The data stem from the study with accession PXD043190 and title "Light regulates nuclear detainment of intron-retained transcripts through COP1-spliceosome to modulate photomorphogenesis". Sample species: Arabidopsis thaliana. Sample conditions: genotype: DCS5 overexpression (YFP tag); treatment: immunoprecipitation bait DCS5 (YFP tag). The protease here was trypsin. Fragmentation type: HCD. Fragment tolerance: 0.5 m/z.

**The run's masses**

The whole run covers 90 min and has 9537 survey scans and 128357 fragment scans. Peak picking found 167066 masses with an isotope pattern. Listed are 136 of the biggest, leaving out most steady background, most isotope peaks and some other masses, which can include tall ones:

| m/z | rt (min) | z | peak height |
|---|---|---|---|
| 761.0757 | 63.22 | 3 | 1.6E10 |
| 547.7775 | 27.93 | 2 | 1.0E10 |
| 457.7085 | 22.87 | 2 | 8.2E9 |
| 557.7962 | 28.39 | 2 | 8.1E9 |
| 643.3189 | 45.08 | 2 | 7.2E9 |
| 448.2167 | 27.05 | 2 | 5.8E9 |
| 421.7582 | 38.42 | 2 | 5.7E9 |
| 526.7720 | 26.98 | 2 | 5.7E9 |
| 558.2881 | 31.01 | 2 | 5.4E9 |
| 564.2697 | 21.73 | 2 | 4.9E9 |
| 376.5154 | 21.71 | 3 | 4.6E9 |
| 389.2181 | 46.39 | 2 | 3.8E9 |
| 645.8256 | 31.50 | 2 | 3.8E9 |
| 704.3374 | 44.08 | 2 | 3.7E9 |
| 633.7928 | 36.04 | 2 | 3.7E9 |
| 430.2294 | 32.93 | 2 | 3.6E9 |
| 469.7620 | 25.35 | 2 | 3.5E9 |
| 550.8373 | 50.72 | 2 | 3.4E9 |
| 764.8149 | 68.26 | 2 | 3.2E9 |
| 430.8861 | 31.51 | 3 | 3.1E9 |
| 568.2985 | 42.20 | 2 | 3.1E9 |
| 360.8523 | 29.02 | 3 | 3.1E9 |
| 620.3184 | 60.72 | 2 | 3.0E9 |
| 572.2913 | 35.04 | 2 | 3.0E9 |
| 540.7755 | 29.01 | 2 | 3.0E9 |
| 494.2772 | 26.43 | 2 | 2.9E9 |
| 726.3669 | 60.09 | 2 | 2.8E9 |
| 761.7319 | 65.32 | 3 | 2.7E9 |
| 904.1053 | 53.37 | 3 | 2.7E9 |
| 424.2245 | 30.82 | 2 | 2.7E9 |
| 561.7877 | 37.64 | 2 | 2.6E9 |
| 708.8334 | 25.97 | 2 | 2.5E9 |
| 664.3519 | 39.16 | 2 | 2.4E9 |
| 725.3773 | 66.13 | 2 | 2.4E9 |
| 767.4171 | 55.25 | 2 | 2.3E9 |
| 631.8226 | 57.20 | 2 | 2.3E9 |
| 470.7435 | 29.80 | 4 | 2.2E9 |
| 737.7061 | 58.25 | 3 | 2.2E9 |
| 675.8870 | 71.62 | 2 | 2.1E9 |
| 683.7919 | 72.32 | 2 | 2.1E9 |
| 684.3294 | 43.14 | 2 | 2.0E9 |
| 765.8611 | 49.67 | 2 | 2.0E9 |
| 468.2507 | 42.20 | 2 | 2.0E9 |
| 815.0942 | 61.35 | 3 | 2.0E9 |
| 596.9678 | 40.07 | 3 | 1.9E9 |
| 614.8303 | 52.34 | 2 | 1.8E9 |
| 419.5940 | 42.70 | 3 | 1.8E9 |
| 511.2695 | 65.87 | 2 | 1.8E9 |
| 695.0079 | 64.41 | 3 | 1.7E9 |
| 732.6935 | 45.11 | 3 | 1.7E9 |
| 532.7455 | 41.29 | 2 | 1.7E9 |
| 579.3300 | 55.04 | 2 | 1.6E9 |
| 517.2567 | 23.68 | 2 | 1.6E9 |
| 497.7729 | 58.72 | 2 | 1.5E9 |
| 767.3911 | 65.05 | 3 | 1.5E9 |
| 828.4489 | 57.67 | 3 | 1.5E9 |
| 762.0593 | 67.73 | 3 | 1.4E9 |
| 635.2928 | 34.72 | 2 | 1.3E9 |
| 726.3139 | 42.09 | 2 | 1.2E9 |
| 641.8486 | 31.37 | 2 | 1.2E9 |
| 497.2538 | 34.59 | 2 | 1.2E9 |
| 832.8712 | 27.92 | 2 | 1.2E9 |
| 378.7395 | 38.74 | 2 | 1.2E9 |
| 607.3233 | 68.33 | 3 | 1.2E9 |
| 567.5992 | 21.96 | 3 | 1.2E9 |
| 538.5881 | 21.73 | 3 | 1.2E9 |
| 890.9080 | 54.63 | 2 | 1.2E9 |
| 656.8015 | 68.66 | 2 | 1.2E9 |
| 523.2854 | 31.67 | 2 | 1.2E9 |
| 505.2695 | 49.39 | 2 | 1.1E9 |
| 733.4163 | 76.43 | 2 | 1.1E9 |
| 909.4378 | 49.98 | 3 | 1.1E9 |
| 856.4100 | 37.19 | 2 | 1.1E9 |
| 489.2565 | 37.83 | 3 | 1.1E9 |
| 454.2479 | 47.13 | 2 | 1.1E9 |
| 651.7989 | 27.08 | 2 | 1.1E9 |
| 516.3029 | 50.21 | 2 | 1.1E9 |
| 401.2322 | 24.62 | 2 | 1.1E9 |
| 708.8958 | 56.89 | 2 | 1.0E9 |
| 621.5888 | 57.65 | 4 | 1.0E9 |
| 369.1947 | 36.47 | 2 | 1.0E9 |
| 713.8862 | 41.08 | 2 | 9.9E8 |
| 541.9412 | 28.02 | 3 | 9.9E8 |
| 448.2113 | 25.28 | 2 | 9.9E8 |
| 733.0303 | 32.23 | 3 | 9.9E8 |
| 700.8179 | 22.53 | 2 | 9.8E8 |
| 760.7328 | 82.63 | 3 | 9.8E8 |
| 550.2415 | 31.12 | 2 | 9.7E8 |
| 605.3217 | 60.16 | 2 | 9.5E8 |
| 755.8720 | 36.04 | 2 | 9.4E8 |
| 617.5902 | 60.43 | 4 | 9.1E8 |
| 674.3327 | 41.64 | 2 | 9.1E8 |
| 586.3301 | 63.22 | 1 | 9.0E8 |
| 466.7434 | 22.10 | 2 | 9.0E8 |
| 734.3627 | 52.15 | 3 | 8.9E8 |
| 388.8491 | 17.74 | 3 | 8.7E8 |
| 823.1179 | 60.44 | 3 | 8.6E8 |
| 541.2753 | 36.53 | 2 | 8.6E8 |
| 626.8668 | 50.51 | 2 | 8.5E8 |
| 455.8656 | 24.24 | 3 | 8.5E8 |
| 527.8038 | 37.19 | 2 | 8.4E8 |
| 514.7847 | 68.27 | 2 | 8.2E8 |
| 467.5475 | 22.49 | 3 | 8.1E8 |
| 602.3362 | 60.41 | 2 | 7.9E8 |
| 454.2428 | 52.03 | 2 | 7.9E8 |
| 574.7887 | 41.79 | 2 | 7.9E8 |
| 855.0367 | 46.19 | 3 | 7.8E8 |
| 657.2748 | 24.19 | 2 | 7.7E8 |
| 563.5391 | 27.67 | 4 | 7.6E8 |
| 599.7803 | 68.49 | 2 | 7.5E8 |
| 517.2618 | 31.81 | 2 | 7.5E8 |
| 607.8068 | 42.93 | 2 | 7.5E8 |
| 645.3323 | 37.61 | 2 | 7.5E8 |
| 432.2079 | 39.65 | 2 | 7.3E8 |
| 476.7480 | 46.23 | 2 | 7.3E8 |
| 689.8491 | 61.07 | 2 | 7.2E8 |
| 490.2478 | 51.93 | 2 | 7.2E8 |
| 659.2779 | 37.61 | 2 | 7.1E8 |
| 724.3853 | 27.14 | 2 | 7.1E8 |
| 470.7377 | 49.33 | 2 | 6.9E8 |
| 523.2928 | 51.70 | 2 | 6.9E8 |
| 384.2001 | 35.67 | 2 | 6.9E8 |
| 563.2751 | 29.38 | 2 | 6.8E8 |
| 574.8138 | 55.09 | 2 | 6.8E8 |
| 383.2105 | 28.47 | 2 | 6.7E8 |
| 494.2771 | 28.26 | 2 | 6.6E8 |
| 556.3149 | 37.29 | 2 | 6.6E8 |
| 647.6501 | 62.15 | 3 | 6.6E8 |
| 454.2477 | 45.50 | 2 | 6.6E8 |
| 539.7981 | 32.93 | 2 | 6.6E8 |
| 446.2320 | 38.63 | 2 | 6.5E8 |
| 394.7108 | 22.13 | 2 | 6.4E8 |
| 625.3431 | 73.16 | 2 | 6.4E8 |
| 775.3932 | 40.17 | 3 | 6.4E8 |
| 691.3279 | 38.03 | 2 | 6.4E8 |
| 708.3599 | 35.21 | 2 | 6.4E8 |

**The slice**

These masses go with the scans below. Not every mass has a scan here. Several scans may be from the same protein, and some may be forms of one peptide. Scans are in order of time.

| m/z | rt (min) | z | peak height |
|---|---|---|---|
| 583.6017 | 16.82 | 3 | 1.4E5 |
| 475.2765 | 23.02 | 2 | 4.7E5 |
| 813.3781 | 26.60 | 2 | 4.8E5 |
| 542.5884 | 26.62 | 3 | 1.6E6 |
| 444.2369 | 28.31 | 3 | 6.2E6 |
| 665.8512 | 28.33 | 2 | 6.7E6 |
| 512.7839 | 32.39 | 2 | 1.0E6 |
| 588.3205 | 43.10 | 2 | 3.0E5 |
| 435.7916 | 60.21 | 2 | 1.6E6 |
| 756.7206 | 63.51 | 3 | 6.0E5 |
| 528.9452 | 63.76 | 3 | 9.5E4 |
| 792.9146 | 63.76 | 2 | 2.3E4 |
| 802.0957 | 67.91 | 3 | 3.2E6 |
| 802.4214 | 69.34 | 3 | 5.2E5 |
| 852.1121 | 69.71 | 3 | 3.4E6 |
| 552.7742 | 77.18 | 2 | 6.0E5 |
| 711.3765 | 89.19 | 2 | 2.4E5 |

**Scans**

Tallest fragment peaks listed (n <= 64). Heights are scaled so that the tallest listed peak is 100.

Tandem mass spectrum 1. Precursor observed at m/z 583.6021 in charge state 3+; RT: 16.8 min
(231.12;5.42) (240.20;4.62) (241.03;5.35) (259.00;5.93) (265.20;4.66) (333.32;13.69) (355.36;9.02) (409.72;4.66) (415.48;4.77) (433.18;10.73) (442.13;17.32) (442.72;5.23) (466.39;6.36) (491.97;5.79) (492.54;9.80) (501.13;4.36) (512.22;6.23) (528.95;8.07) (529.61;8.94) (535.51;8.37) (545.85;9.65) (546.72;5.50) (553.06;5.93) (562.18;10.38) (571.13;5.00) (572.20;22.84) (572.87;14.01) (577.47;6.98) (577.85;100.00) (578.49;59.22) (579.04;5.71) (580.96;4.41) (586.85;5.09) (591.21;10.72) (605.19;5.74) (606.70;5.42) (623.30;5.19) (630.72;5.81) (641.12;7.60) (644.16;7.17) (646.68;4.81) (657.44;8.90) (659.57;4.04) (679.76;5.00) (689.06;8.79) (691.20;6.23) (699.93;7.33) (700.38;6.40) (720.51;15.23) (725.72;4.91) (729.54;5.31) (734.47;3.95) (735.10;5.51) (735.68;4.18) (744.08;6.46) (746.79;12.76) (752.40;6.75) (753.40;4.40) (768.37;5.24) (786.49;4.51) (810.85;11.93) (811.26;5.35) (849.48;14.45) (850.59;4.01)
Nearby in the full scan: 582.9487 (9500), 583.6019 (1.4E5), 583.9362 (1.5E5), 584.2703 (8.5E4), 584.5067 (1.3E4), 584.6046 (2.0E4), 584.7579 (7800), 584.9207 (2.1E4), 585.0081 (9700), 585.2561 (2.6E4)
Ion assignments: 333.32 y3; 591.21 y5; 720.51 y6; 849.48 y7; 689.06 y11^2; 810.85 y13^2; 786.49 b6; 577.85 parent-H2O^3; 850.59 y7 isotope
Sequence: EENREKNEEEESVK 0.99

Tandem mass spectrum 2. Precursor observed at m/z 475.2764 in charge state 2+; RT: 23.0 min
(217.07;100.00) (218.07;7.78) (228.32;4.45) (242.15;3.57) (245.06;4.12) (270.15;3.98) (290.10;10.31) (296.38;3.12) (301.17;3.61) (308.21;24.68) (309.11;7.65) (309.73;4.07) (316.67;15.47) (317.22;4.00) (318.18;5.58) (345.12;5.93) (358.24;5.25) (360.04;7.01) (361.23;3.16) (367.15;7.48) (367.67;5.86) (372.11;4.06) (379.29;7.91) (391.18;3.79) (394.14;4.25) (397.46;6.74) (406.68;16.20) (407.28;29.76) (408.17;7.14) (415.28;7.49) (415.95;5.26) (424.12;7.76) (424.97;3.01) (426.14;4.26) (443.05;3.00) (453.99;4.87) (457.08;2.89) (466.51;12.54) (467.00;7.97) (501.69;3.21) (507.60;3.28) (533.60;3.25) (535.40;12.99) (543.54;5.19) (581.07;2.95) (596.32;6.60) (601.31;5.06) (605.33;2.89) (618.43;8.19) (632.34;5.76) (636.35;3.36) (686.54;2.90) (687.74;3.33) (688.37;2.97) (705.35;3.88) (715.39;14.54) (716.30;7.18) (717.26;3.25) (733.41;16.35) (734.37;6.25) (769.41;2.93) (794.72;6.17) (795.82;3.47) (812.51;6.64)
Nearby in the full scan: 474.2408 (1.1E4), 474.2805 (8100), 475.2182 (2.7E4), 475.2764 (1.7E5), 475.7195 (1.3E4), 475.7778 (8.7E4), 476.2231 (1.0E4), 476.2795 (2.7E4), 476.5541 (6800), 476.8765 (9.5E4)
Ion assignments: 217.07 y2; 318.18 y3; 415.28 y4; 308.21 b3; 407.28 b4; 535.40 b5; 632.34 b6; 316.67 b6^2; 733.41 b7; 290.10 b3-H2O; 715.39 b7-H2O; 406.68 y8^2 or b8-H2O^2; 466.51 parent-H2O^2; 408.17 b4 isotope; 716.30 b7-H2O isotope; 734.37 b7 isotope
Sequence: HGLVKPTPT 0.99

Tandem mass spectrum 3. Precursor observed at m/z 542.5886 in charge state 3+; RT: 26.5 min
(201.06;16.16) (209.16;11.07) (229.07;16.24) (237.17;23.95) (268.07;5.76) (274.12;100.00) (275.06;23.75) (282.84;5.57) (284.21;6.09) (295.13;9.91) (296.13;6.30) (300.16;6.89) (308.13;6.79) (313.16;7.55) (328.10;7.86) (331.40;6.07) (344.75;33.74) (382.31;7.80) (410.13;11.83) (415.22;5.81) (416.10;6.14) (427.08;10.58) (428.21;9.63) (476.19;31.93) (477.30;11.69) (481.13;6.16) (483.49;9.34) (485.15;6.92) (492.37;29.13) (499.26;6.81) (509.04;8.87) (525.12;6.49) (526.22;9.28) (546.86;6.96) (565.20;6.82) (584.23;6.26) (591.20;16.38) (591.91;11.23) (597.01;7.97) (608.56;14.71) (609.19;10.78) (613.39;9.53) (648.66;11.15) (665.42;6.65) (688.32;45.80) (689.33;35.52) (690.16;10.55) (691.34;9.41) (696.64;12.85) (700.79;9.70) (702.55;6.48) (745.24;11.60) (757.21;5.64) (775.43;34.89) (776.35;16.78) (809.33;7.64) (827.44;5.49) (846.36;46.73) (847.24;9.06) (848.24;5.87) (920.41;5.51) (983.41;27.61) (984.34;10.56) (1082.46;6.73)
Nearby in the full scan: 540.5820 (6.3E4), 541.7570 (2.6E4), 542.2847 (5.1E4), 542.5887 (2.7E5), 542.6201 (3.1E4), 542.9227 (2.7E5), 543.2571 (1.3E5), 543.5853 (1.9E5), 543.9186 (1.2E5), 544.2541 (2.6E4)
Ion assignments: 274.12 y2; 476.19 y4; 591.20 y5; 688.32 y6; 344.75 y6^2; 775.43 y7; 846.36 y8; 983.41 y9; 492.37 y9^2; 1082.46 y10; 648.66 y12^2; 313.16 b3-H2O; 427.08 b4-H2O; 526.22 b5-H2O; 920.41 b9-H2O; 477.30 y4 isotope; 776.35 y7 isotope; 847.24 y8 isotope; 984.34 y9 isotope
Sequence: ESNNVVHASPDSDVR 0.99

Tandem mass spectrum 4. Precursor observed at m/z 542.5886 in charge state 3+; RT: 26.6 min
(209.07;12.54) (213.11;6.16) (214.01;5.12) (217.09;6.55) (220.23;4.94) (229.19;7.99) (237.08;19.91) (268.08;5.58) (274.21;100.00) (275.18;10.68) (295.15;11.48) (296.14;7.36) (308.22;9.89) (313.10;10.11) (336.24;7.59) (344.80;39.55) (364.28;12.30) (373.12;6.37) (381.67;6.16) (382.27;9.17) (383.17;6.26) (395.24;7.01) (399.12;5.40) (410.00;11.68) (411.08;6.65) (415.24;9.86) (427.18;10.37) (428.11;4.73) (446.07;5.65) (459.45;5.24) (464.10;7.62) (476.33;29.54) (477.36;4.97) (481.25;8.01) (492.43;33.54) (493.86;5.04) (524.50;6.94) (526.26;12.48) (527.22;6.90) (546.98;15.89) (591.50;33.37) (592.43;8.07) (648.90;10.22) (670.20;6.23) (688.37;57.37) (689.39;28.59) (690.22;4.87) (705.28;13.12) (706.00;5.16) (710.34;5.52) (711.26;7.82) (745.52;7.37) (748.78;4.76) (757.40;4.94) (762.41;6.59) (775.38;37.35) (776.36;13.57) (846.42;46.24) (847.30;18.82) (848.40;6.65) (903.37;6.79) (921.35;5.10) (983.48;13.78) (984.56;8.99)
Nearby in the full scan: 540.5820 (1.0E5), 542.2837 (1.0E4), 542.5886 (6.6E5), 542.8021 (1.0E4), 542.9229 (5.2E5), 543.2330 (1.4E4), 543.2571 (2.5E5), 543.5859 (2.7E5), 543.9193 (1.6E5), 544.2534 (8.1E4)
Same precursor as scan 3 and at about the same time. Recurring here: that scan's y2, y4, y6, y6^2, y7, y8, y9 and y9^2.
Ion assignments: 274.21 y2; 476.33 y4; 688.37 y6; 344.80 y6^2; 775.38 y7; 846.42 y8; 983.48 y9; 492.43 y9^2; 591.50 y11^2; 705.28 y13^2; 217.09 b2; 757.40 y7-H2O; 313.10 b3-H2O; 427.18 b4-H2O; 526.26 b5-H2O; 762.41 b7-H2O; 477.36 y4 isotope; 689.39 y6 isotope; 776.36 y7 isotope; 847.30 y8 isotope; 984.56 y9 isotope
Sequence: ESNNVVHASPDSDVR 0.99

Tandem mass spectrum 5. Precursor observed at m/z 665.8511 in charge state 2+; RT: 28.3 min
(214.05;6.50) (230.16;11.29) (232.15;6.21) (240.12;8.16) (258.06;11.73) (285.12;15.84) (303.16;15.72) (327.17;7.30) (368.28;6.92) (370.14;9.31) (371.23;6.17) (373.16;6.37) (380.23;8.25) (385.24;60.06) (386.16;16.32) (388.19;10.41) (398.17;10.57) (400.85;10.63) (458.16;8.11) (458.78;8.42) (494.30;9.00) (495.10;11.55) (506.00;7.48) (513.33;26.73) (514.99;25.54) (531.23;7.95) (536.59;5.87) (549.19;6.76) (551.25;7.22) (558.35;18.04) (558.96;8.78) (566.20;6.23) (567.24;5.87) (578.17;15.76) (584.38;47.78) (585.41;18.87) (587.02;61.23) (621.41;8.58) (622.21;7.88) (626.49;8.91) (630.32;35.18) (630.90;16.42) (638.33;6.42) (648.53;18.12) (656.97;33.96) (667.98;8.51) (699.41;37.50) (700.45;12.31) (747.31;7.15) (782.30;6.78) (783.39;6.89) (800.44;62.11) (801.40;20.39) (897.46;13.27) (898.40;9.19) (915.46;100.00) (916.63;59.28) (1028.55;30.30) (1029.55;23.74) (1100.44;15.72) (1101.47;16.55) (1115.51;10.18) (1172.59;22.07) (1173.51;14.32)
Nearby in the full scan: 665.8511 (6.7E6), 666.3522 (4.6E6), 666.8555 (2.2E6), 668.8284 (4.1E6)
Ion assignments: 385.24 y3; 513.33 y4; 584.38 y5; 699.41 y6; 800.44 y7; 400.85 y7^2; 915.46 y8; 458.16 y8^2; 1028.55 y9; 514.99 y9^2; 1115.51 y10; 558.35 y10^2; 1172.59 y11; 587.02 y11^2; 630.32 y12^2; 303.16 b4; 531.23 b6; 747.31 b8; 368.28 y3-NH3; 782.30 y7-H2O; 783.39 y7-NH3; 897.46 y8-H2O; 285.12 b4-H2O; 398.17 b5-H2O; 388.19 a5; 656.97 parent-H2O^2; 386.16 y3 isotope; 585.41 y5 isotope; 700.45 y6 isotope; 801.40 y7 isotope; 916.63 y8 isotope; 1029.55 y9 isotope; 1173.51 y11 isotope
Sequence: ASGSLDTDAKPIR 0.99

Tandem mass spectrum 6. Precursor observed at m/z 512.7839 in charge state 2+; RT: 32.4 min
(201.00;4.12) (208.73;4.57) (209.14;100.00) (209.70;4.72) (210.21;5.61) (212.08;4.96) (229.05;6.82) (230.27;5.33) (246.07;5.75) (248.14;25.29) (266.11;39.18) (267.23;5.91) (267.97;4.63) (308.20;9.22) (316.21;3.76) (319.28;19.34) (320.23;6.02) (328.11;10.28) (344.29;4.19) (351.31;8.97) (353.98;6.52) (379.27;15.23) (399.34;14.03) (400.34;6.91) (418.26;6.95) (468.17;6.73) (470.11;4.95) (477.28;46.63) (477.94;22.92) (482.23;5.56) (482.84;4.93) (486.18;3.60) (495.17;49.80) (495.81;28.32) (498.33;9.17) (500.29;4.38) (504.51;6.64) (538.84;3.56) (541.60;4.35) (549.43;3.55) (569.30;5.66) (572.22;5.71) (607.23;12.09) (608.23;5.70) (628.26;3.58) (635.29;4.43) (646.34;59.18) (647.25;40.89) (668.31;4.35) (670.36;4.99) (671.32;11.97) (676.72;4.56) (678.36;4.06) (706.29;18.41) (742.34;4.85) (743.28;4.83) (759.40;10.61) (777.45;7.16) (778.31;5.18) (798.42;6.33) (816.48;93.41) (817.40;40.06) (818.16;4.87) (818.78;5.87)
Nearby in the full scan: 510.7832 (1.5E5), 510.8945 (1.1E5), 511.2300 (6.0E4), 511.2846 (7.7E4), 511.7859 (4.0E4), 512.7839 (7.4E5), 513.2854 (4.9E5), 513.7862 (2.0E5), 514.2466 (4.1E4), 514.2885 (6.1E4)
Ion assignments: 319.28 y3; 418.26 y4; 646.34 y6; 759.40 y7; 816.48 y8; 477.28 y9^2; 209.14 b2; 266.11 b3; 379.27 b4; 607.23 b6; 706.29 b7; 777.45 b8; 628.26 y6-H2O; 798.42 y8-H2O; 351.31 a4; 678.36 a7; 248.14 y2 or b3-H2O; 608.23 b6 isotope; 817.40 y8 isotope
Sequence: AHGLPMVATK 0.99

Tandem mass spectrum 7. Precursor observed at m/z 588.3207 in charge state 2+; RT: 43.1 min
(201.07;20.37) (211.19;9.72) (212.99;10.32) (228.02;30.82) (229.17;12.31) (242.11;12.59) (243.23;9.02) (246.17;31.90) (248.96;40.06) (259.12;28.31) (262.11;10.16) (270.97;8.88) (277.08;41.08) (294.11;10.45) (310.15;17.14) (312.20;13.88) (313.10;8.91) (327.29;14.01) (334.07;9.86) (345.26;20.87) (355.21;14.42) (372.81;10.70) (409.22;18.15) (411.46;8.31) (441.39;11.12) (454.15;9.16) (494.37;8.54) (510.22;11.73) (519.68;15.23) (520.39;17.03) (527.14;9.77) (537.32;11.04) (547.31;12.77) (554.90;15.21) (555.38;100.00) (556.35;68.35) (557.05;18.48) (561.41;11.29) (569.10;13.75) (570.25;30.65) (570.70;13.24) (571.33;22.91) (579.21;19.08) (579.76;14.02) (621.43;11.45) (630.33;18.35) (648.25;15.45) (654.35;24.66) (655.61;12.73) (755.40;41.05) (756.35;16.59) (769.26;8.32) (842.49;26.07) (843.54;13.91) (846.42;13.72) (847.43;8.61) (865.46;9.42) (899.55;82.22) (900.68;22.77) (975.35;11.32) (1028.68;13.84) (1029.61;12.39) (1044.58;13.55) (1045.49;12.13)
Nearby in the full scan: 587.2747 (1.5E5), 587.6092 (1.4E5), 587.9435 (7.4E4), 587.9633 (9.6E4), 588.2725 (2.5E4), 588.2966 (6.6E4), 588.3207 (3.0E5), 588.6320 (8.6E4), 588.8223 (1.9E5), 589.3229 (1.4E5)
Ion assignments: 246.17 y2; 345.26 y3; 555.38 y5; 654.35 y6; 755.40 y7; 842.49 y8; 899.55 y9; 1028.68 y10; 277.08 b2; 334.07 b3; 259.12 b2-H2O; 248.96 a2; 579.21 parent-H2O^2; 756.35 y7 isotope; 843.54 y8 isotope; 900.68 y9 isotope
Sequence: M[Oxidation]EGSTVPLVVK 0.99

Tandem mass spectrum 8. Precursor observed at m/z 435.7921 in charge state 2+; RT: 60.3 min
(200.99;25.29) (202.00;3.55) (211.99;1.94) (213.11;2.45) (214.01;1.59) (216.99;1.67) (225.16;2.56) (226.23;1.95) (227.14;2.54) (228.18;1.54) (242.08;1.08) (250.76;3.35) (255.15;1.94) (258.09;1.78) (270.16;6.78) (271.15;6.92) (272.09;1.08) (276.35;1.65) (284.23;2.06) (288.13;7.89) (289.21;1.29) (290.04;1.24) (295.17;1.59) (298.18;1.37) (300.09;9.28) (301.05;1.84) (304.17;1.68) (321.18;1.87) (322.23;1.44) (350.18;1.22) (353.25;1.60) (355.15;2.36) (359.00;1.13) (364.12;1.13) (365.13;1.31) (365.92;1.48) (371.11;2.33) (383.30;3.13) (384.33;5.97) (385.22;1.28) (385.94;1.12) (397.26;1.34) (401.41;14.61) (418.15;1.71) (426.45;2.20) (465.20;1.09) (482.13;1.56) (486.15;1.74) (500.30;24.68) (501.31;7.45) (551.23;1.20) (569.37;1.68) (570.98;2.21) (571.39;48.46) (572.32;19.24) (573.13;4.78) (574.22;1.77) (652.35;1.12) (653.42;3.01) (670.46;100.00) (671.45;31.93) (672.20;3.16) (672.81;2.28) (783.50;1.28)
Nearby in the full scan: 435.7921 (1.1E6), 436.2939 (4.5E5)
Ion assignments: 288.13 y2; 401.41 y3; 500.30 y4; 250.76 y4^2; 571.39 y5; 670.46 y6; 200.99 b2; 300.09 b3; 371.11 b4; 270.16 y2-H2O; 271.15 y2-NH3; 383.30 y3-H2O; 384.33 y3-NH3; 653.42 y6-NH3; 385.22 y3-NH3 isotope; 501.31 y4 isotope; 572.32 y5 isotope; 671.45 y6 isotope
Sequence: SIVAVILR 0.98

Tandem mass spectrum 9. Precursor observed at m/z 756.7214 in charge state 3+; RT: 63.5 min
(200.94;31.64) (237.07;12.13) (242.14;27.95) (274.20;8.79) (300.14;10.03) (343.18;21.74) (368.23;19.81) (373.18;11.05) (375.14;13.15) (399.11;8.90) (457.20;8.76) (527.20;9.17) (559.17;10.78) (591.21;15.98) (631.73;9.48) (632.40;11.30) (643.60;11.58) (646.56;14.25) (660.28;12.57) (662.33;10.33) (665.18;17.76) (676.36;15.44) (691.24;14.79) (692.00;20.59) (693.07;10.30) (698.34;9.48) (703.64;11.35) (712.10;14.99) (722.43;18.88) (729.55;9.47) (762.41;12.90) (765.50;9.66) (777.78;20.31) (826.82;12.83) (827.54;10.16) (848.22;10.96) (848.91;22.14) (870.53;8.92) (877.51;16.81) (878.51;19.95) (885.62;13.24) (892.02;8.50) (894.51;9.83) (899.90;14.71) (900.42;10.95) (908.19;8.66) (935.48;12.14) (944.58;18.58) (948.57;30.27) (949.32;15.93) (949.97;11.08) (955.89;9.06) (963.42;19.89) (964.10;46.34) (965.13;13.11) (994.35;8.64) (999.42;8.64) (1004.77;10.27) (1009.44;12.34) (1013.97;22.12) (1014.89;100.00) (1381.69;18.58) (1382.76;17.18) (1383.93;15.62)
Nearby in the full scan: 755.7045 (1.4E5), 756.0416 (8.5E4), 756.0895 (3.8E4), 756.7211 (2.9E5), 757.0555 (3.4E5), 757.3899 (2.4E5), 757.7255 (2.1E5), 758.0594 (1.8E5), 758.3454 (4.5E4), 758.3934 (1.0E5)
Ion assignments: 368.23 y3; 722.43 y7; 894.51 y9; 1009.44 y10; 1381.69 y13; 691.24 y13^2; 826.82 y16^2; 877.51 y17^2; 963.42 y19^2; 1013.97 y20^2; 242.14 b3; 343.18 b4; 200.94 b5^2; 729.55 b15-H2O^2; 885.62 b19-H2O^2; 1382.76 y13 isotope
Sequence: AAVTGDTVGDPFKDTAGPSIHVL 0.99

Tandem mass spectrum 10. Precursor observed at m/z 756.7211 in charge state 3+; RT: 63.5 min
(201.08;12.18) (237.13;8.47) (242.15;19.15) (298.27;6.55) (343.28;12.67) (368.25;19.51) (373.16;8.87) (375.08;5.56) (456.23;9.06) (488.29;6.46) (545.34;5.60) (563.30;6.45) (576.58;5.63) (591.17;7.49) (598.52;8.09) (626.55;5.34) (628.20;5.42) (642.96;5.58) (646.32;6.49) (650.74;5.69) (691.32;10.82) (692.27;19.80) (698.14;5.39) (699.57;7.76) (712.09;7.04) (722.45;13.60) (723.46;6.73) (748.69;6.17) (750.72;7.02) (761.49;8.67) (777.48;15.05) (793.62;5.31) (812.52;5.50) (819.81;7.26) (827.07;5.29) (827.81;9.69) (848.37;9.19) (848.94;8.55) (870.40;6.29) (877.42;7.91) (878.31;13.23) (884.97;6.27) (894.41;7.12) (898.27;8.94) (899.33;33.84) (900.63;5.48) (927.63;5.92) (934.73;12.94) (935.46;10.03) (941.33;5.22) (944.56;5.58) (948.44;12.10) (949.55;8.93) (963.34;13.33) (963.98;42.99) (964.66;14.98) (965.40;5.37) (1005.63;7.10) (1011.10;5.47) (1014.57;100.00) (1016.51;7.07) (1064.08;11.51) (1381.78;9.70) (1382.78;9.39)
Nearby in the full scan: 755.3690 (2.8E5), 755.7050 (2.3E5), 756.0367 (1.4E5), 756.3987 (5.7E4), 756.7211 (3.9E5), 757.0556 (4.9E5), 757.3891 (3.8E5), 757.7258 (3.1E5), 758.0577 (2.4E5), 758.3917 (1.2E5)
Same precursor as scan 9 and at about the same time. Recurring here: scan 9's b3, b4, y3, y7, y13, y13^2, y16^2 and y17^2.
Ion assignments: 368.25 y3; 722.45 y7; 1381.78 y13; 691.32 y13^2; 777.48 y15^2; 827.07 y16^2; 877.42 y17^2; 935.46 y18^2; 963.98 y19^2; 242.15 b3; 343.28 b4; 723.46 y7 isotope; 1382.78 y13 isotope
Sequence: AAVTGDTVGDPFKDTAGPSIHVL 0.99

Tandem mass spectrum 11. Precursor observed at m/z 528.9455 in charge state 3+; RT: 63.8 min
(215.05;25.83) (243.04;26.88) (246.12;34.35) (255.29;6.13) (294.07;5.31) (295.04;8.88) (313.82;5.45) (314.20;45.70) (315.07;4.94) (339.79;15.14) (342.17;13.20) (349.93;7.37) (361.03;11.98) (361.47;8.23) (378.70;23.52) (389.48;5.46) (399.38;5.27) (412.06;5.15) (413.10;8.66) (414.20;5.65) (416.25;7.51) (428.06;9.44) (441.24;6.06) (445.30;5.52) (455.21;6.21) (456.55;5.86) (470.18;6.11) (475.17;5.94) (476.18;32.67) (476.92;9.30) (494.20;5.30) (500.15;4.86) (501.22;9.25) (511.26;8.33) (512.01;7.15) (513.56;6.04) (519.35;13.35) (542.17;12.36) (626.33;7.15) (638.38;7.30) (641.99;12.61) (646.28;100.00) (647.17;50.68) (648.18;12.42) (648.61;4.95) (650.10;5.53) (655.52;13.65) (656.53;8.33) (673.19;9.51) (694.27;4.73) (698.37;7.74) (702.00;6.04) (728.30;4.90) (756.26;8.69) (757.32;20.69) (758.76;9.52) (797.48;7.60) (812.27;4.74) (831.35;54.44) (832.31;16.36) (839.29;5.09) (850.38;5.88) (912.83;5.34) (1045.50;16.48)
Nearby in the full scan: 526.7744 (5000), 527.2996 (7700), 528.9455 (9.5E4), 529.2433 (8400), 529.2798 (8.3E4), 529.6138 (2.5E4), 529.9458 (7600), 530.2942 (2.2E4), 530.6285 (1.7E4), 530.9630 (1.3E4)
Ion assignments: 246.12 y2; 361.03 y3; 476.18 y4; 295.04 y5^2; 646.28 y6; 831.35 y8; 416.25 y8^2; 1045.50 y10; 243.04 b2; 314.20 b3; 757.32 y7-NH3; 378.70 y7-H2O^2; 215.05 a2; 647.17 y6 isotope; 832.31 y8 isotope
Sequence: LEAILDVGQGLDDAR 0.99

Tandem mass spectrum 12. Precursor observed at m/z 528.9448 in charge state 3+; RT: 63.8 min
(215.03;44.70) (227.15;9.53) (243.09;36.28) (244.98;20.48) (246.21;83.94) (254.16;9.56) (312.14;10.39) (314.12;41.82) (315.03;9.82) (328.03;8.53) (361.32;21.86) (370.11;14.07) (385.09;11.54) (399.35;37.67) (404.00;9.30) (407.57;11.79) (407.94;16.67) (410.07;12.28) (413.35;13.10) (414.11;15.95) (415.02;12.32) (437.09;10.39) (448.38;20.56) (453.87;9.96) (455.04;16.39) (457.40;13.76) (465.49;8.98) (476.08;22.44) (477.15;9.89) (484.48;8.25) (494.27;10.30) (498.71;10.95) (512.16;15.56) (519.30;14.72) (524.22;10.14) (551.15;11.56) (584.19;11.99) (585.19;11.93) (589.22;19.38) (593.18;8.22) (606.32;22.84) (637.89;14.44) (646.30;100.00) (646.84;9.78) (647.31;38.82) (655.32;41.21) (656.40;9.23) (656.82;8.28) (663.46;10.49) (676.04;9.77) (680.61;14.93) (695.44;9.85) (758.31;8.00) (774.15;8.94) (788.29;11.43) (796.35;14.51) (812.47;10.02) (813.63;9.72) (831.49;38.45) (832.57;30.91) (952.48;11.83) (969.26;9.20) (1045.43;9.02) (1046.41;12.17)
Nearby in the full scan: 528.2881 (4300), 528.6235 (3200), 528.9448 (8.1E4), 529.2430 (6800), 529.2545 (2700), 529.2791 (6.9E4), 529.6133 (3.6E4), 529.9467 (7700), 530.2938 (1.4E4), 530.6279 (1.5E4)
Same precursor as scan 11 and at about the same time. Recurring here: scan 11's b2, b3, y2, y4, y6, y8 and y10.
Ion assignments: 246.21 y2; 476.08 y4; 589.22 y5; 646.30 y6; 831.49 y8; 1045.43 y10; 243.09 b2; 314.12 b3; 655.32 b6; 498.71 b10^2; 215.03 a2; 477.15 y4 isotope; 656.40 b6 isotope
Sequence: LEAILDVGQGLDDAR 0.99

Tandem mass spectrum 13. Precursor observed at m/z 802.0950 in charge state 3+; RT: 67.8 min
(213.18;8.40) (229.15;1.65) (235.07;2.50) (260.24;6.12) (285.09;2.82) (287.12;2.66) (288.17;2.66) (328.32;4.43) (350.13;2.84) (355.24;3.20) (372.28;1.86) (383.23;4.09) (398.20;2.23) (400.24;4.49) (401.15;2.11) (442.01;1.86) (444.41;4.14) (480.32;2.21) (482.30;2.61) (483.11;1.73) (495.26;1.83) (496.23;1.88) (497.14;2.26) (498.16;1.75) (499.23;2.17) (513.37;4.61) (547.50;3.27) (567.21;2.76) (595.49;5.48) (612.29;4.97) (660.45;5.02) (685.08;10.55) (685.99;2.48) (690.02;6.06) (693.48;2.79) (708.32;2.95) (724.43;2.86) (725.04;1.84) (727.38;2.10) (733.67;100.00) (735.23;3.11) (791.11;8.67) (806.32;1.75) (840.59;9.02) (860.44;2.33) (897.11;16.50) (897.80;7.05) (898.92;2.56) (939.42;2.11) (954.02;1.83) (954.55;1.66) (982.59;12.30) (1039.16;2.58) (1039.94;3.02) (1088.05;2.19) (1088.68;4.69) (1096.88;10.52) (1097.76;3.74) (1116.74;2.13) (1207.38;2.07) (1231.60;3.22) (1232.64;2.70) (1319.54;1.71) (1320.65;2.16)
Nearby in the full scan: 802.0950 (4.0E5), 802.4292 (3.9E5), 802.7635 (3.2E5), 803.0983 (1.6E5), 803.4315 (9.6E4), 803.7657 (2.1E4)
Ion assignments: 260.24 y2; 444.41 y4; 660.45 y6; 1116.74 y10; 1231.60 y11; 685.08 y12^2; 733.67 y13^2; 791.11 y14^2; 840.59 y15^2; 897.11 y16^2; 1039.16 y19^2; 1096.88 y20^2; 213.18 b2; 328.32 b3; 499.23 b5; 612.29 b6; 939.42 b9; 724.43 y13-H2O^2; 482.30 b5-NH3; 1232.64 y11 isotope
Sequence: VLDNGLLVDPHDQQSISEALLK 0.99

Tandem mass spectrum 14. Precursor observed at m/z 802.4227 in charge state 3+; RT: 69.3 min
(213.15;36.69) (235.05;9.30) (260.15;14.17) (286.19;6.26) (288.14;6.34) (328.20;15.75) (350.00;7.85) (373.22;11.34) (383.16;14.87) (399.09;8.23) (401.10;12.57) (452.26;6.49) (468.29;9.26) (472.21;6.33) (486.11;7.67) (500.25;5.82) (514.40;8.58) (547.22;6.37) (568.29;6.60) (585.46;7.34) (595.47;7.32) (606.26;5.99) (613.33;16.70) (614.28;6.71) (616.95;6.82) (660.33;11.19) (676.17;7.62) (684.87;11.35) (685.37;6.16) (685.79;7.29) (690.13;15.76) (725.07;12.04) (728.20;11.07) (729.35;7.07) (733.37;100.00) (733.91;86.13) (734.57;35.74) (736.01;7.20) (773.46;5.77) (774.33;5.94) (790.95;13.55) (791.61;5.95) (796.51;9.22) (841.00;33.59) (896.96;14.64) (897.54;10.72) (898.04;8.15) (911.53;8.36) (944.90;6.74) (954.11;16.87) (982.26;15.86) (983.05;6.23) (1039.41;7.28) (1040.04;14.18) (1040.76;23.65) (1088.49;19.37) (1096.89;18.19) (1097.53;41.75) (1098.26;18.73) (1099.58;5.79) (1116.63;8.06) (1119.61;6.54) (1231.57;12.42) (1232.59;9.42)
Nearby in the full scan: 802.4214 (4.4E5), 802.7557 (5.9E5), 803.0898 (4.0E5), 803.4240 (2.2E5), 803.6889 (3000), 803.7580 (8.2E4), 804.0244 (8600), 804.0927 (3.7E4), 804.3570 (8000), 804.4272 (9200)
Relative to scan 13, this peptide measures about 0.98 Da heavier. Shared peaks include scan 13's y2, y6, y10, y11, y12^2, y13^2, y14^2 and y16^2.
Ion assignments: 260.15 y2; 373.22 y3; 660.33 y6; 773.46 y7; 1116.63 y10; 1231.57 y11; 684.87 y12^2; 733.37 y13^2; 790.95 y14^2; 896.96 y16^2; 982.26 y18^2; 1040.04 y19^2; 1097.53 y20^2; 213.15 b2; 328.20 b3; 500.25 b5; 613.33 b6; 1099.58 y10-NH3; 472.21 a5; 1088.49 y20-NH3^2 or y20-H2O^2; 796.51 parent-H2O^3; 614.28 b6 isotope; 1232.59 y11 isotope
Sequence: VLDN[Deamidated]GLLVDPHDQQSISEALLK 0.98

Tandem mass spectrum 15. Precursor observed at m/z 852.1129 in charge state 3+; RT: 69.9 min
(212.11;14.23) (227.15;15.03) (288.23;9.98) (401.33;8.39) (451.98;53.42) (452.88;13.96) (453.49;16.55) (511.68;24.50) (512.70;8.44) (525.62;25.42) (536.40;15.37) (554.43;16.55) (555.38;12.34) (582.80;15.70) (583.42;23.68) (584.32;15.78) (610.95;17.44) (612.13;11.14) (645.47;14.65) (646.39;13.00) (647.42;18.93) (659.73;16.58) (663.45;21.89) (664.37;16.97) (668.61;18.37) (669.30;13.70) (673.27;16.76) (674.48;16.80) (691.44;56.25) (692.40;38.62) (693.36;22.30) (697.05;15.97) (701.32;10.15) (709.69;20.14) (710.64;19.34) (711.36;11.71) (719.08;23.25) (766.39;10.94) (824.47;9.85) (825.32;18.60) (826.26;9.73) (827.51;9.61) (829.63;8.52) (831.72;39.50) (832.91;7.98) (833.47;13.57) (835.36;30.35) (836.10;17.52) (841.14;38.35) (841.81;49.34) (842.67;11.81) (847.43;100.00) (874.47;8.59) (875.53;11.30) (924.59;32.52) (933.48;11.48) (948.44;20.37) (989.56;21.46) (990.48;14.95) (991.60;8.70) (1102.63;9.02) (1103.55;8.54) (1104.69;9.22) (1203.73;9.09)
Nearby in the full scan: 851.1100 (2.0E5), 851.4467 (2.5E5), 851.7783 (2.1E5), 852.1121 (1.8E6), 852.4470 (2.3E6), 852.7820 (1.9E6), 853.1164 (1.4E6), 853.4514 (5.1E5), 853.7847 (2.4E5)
Ion assignments: 669.30 y13^2; 825.32 y16^2; 833.47 b8; 709.69 b14^2; 1104.69 b22^2 or b11
Sequence: GADLFESIAAEIISAM[Oxidation]ILGGTMAKK as its M+1 isotope 0.30; something else 0.70

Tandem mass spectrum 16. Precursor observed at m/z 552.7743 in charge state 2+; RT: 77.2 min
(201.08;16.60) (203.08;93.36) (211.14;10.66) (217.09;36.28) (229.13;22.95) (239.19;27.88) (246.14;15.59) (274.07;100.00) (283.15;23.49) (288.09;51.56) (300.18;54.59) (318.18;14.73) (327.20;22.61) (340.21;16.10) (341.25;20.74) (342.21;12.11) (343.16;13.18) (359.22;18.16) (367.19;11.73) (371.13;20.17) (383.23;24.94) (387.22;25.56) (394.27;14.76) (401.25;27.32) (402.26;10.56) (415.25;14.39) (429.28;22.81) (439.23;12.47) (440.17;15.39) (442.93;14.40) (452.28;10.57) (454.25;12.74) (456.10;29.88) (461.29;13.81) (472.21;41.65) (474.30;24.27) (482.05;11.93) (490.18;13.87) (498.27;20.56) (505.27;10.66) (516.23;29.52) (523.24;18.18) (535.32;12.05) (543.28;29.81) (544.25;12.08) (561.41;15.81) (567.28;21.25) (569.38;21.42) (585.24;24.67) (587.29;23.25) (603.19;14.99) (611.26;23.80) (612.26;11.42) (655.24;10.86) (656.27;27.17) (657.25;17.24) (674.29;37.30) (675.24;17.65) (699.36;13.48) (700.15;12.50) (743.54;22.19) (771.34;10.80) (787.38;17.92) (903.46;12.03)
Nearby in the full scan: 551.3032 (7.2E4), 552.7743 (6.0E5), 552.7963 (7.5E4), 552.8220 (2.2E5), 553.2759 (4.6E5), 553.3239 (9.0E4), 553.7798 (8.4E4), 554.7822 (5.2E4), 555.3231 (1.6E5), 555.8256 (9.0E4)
Ion assignments: 318.18 y3; 274.07 b3; 387.22 b4; 474.30 b5; 603.19 b6; 674.29 b7; 787.38 b8; 300.18 y3-H2O; 585.24 b6-H2O; 656.27 b7-H2O; 246.14 a3; 359.22 a4; 203.08 b2 or y2; 675.24 b7 isotope
Sequence: SDAISEALDAL 0.99

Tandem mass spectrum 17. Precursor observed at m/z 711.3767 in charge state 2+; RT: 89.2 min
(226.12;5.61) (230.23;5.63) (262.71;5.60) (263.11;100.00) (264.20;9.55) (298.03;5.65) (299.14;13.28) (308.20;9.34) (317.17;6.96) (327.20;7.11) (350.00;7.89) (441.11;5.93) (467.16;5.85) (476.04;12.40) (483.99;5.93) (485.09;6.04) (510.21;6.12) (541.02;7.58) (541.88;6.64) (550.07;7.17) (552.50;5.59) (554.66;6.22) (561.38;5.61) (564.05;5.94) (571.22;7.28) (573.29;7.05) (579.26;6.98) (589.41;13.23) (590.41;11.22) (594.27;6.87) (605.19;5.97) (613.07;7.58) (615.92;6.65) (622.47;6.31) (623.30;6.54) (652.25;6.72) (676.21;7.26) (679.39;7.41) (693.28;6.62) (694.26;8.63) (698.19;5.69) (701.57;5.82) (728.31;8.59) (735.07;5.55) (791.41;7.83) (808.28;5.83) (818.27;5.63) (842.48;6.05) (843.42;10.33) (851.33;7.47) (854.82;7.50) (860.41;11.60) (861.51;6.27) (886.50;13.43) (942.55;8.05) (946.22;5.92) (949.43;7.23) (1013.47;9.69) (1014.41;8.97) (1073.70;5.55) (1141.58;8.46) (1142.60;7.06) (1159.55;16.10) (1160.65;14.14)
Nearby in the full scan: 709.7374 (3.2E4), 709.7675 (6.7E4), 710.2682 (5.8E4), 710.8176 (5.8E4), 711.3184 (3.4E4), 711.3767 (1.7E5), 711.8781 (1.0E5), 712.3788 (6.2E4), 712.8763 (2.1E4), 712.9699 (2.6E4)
Ion assignments: no ion series assigned
Sequence: not identified

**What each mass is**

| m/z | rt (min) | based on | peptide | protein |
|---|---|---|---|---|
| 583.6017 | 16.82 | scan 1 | EENREKNEEEESVK | BRN1 |
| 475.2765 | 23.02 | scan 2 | HGLVKPTPT | ABCF3 |
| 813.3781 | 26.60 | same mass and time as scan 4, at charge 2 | ESNNVVHASPDSDVR | SPS1 |
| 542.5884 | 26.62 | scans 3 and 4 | ESNNVVHASPDSDVR | SPS1 |
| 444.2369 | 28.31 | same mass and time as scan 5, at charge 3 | ASGSLDTDAKPIR | ASP3 |
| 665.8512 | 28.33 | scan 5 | ASGSLDTDAKPIR | ASP3 |
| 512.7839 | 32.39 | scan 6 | AHGLPMVATK | SPS1 (or a close relative) |
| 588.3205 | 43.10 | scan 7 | M[Oxidation]EGSTVPLVVK | BRN1 |
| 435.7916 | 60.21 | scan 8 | SIVAVILR | ASP3 (or a close relative) |
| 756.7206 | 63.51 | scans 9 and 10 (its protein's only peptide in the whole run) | AAVTGDTVGDPFKDTAGPSIHVL | AVPL1 (or a close relative) (rests on one peptide) |
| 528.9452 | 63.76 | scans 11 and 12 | LEAILDVGQGLDDAR | SPS1 |
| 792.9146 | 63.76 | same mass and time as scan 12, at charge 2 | LEAILDVGQGLDDAR | SPS1 |
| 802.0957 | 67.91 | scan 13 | VLDNGLLVDPHDQQSISEALLK | SPS1 |
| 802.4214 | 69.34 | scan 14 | VLDN[Deamidated]GLLVDPHDQQSISEALLK | SPS1 |
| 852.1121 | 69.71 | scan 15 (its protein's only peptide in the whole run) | GADLFESIAAEIISAM[Oxidation]ILGGTMAKK as its M+1 isotope (only a guess) | AVPL1, if the peptide is right (rests on one peptide) |
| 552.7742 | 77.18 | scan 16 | SDAISEALDAL | CSI1 |
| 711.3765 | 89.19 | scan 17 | unknown | - |

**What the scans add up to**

- Scans 1 and 7: 2 peptides of RNA-binding protein BRN1 (BRN1, Q8LFS6). These scans cover residues 6-19 and 172-182 of its 441 residues.
- Scans 3, 4, 6, 11, 12, 13 and 14: 4 peptides of Sucrose-phosphate synthase 1 (SPS1, Q94BT0). These scans cover residues 11-25, 590-599, 609-630 and 1018-1032 of its 1043 residues. 1 of the peptides could also come from a close relative.
- Scans 5 and 8: 2 peptides of Aspartate aminotransferase 3, chloroplastic (ASP3, P46644). These scans cover residues 266-278 and 341-348 of its 449 residues. 1 of the peptides could also come from a close relative.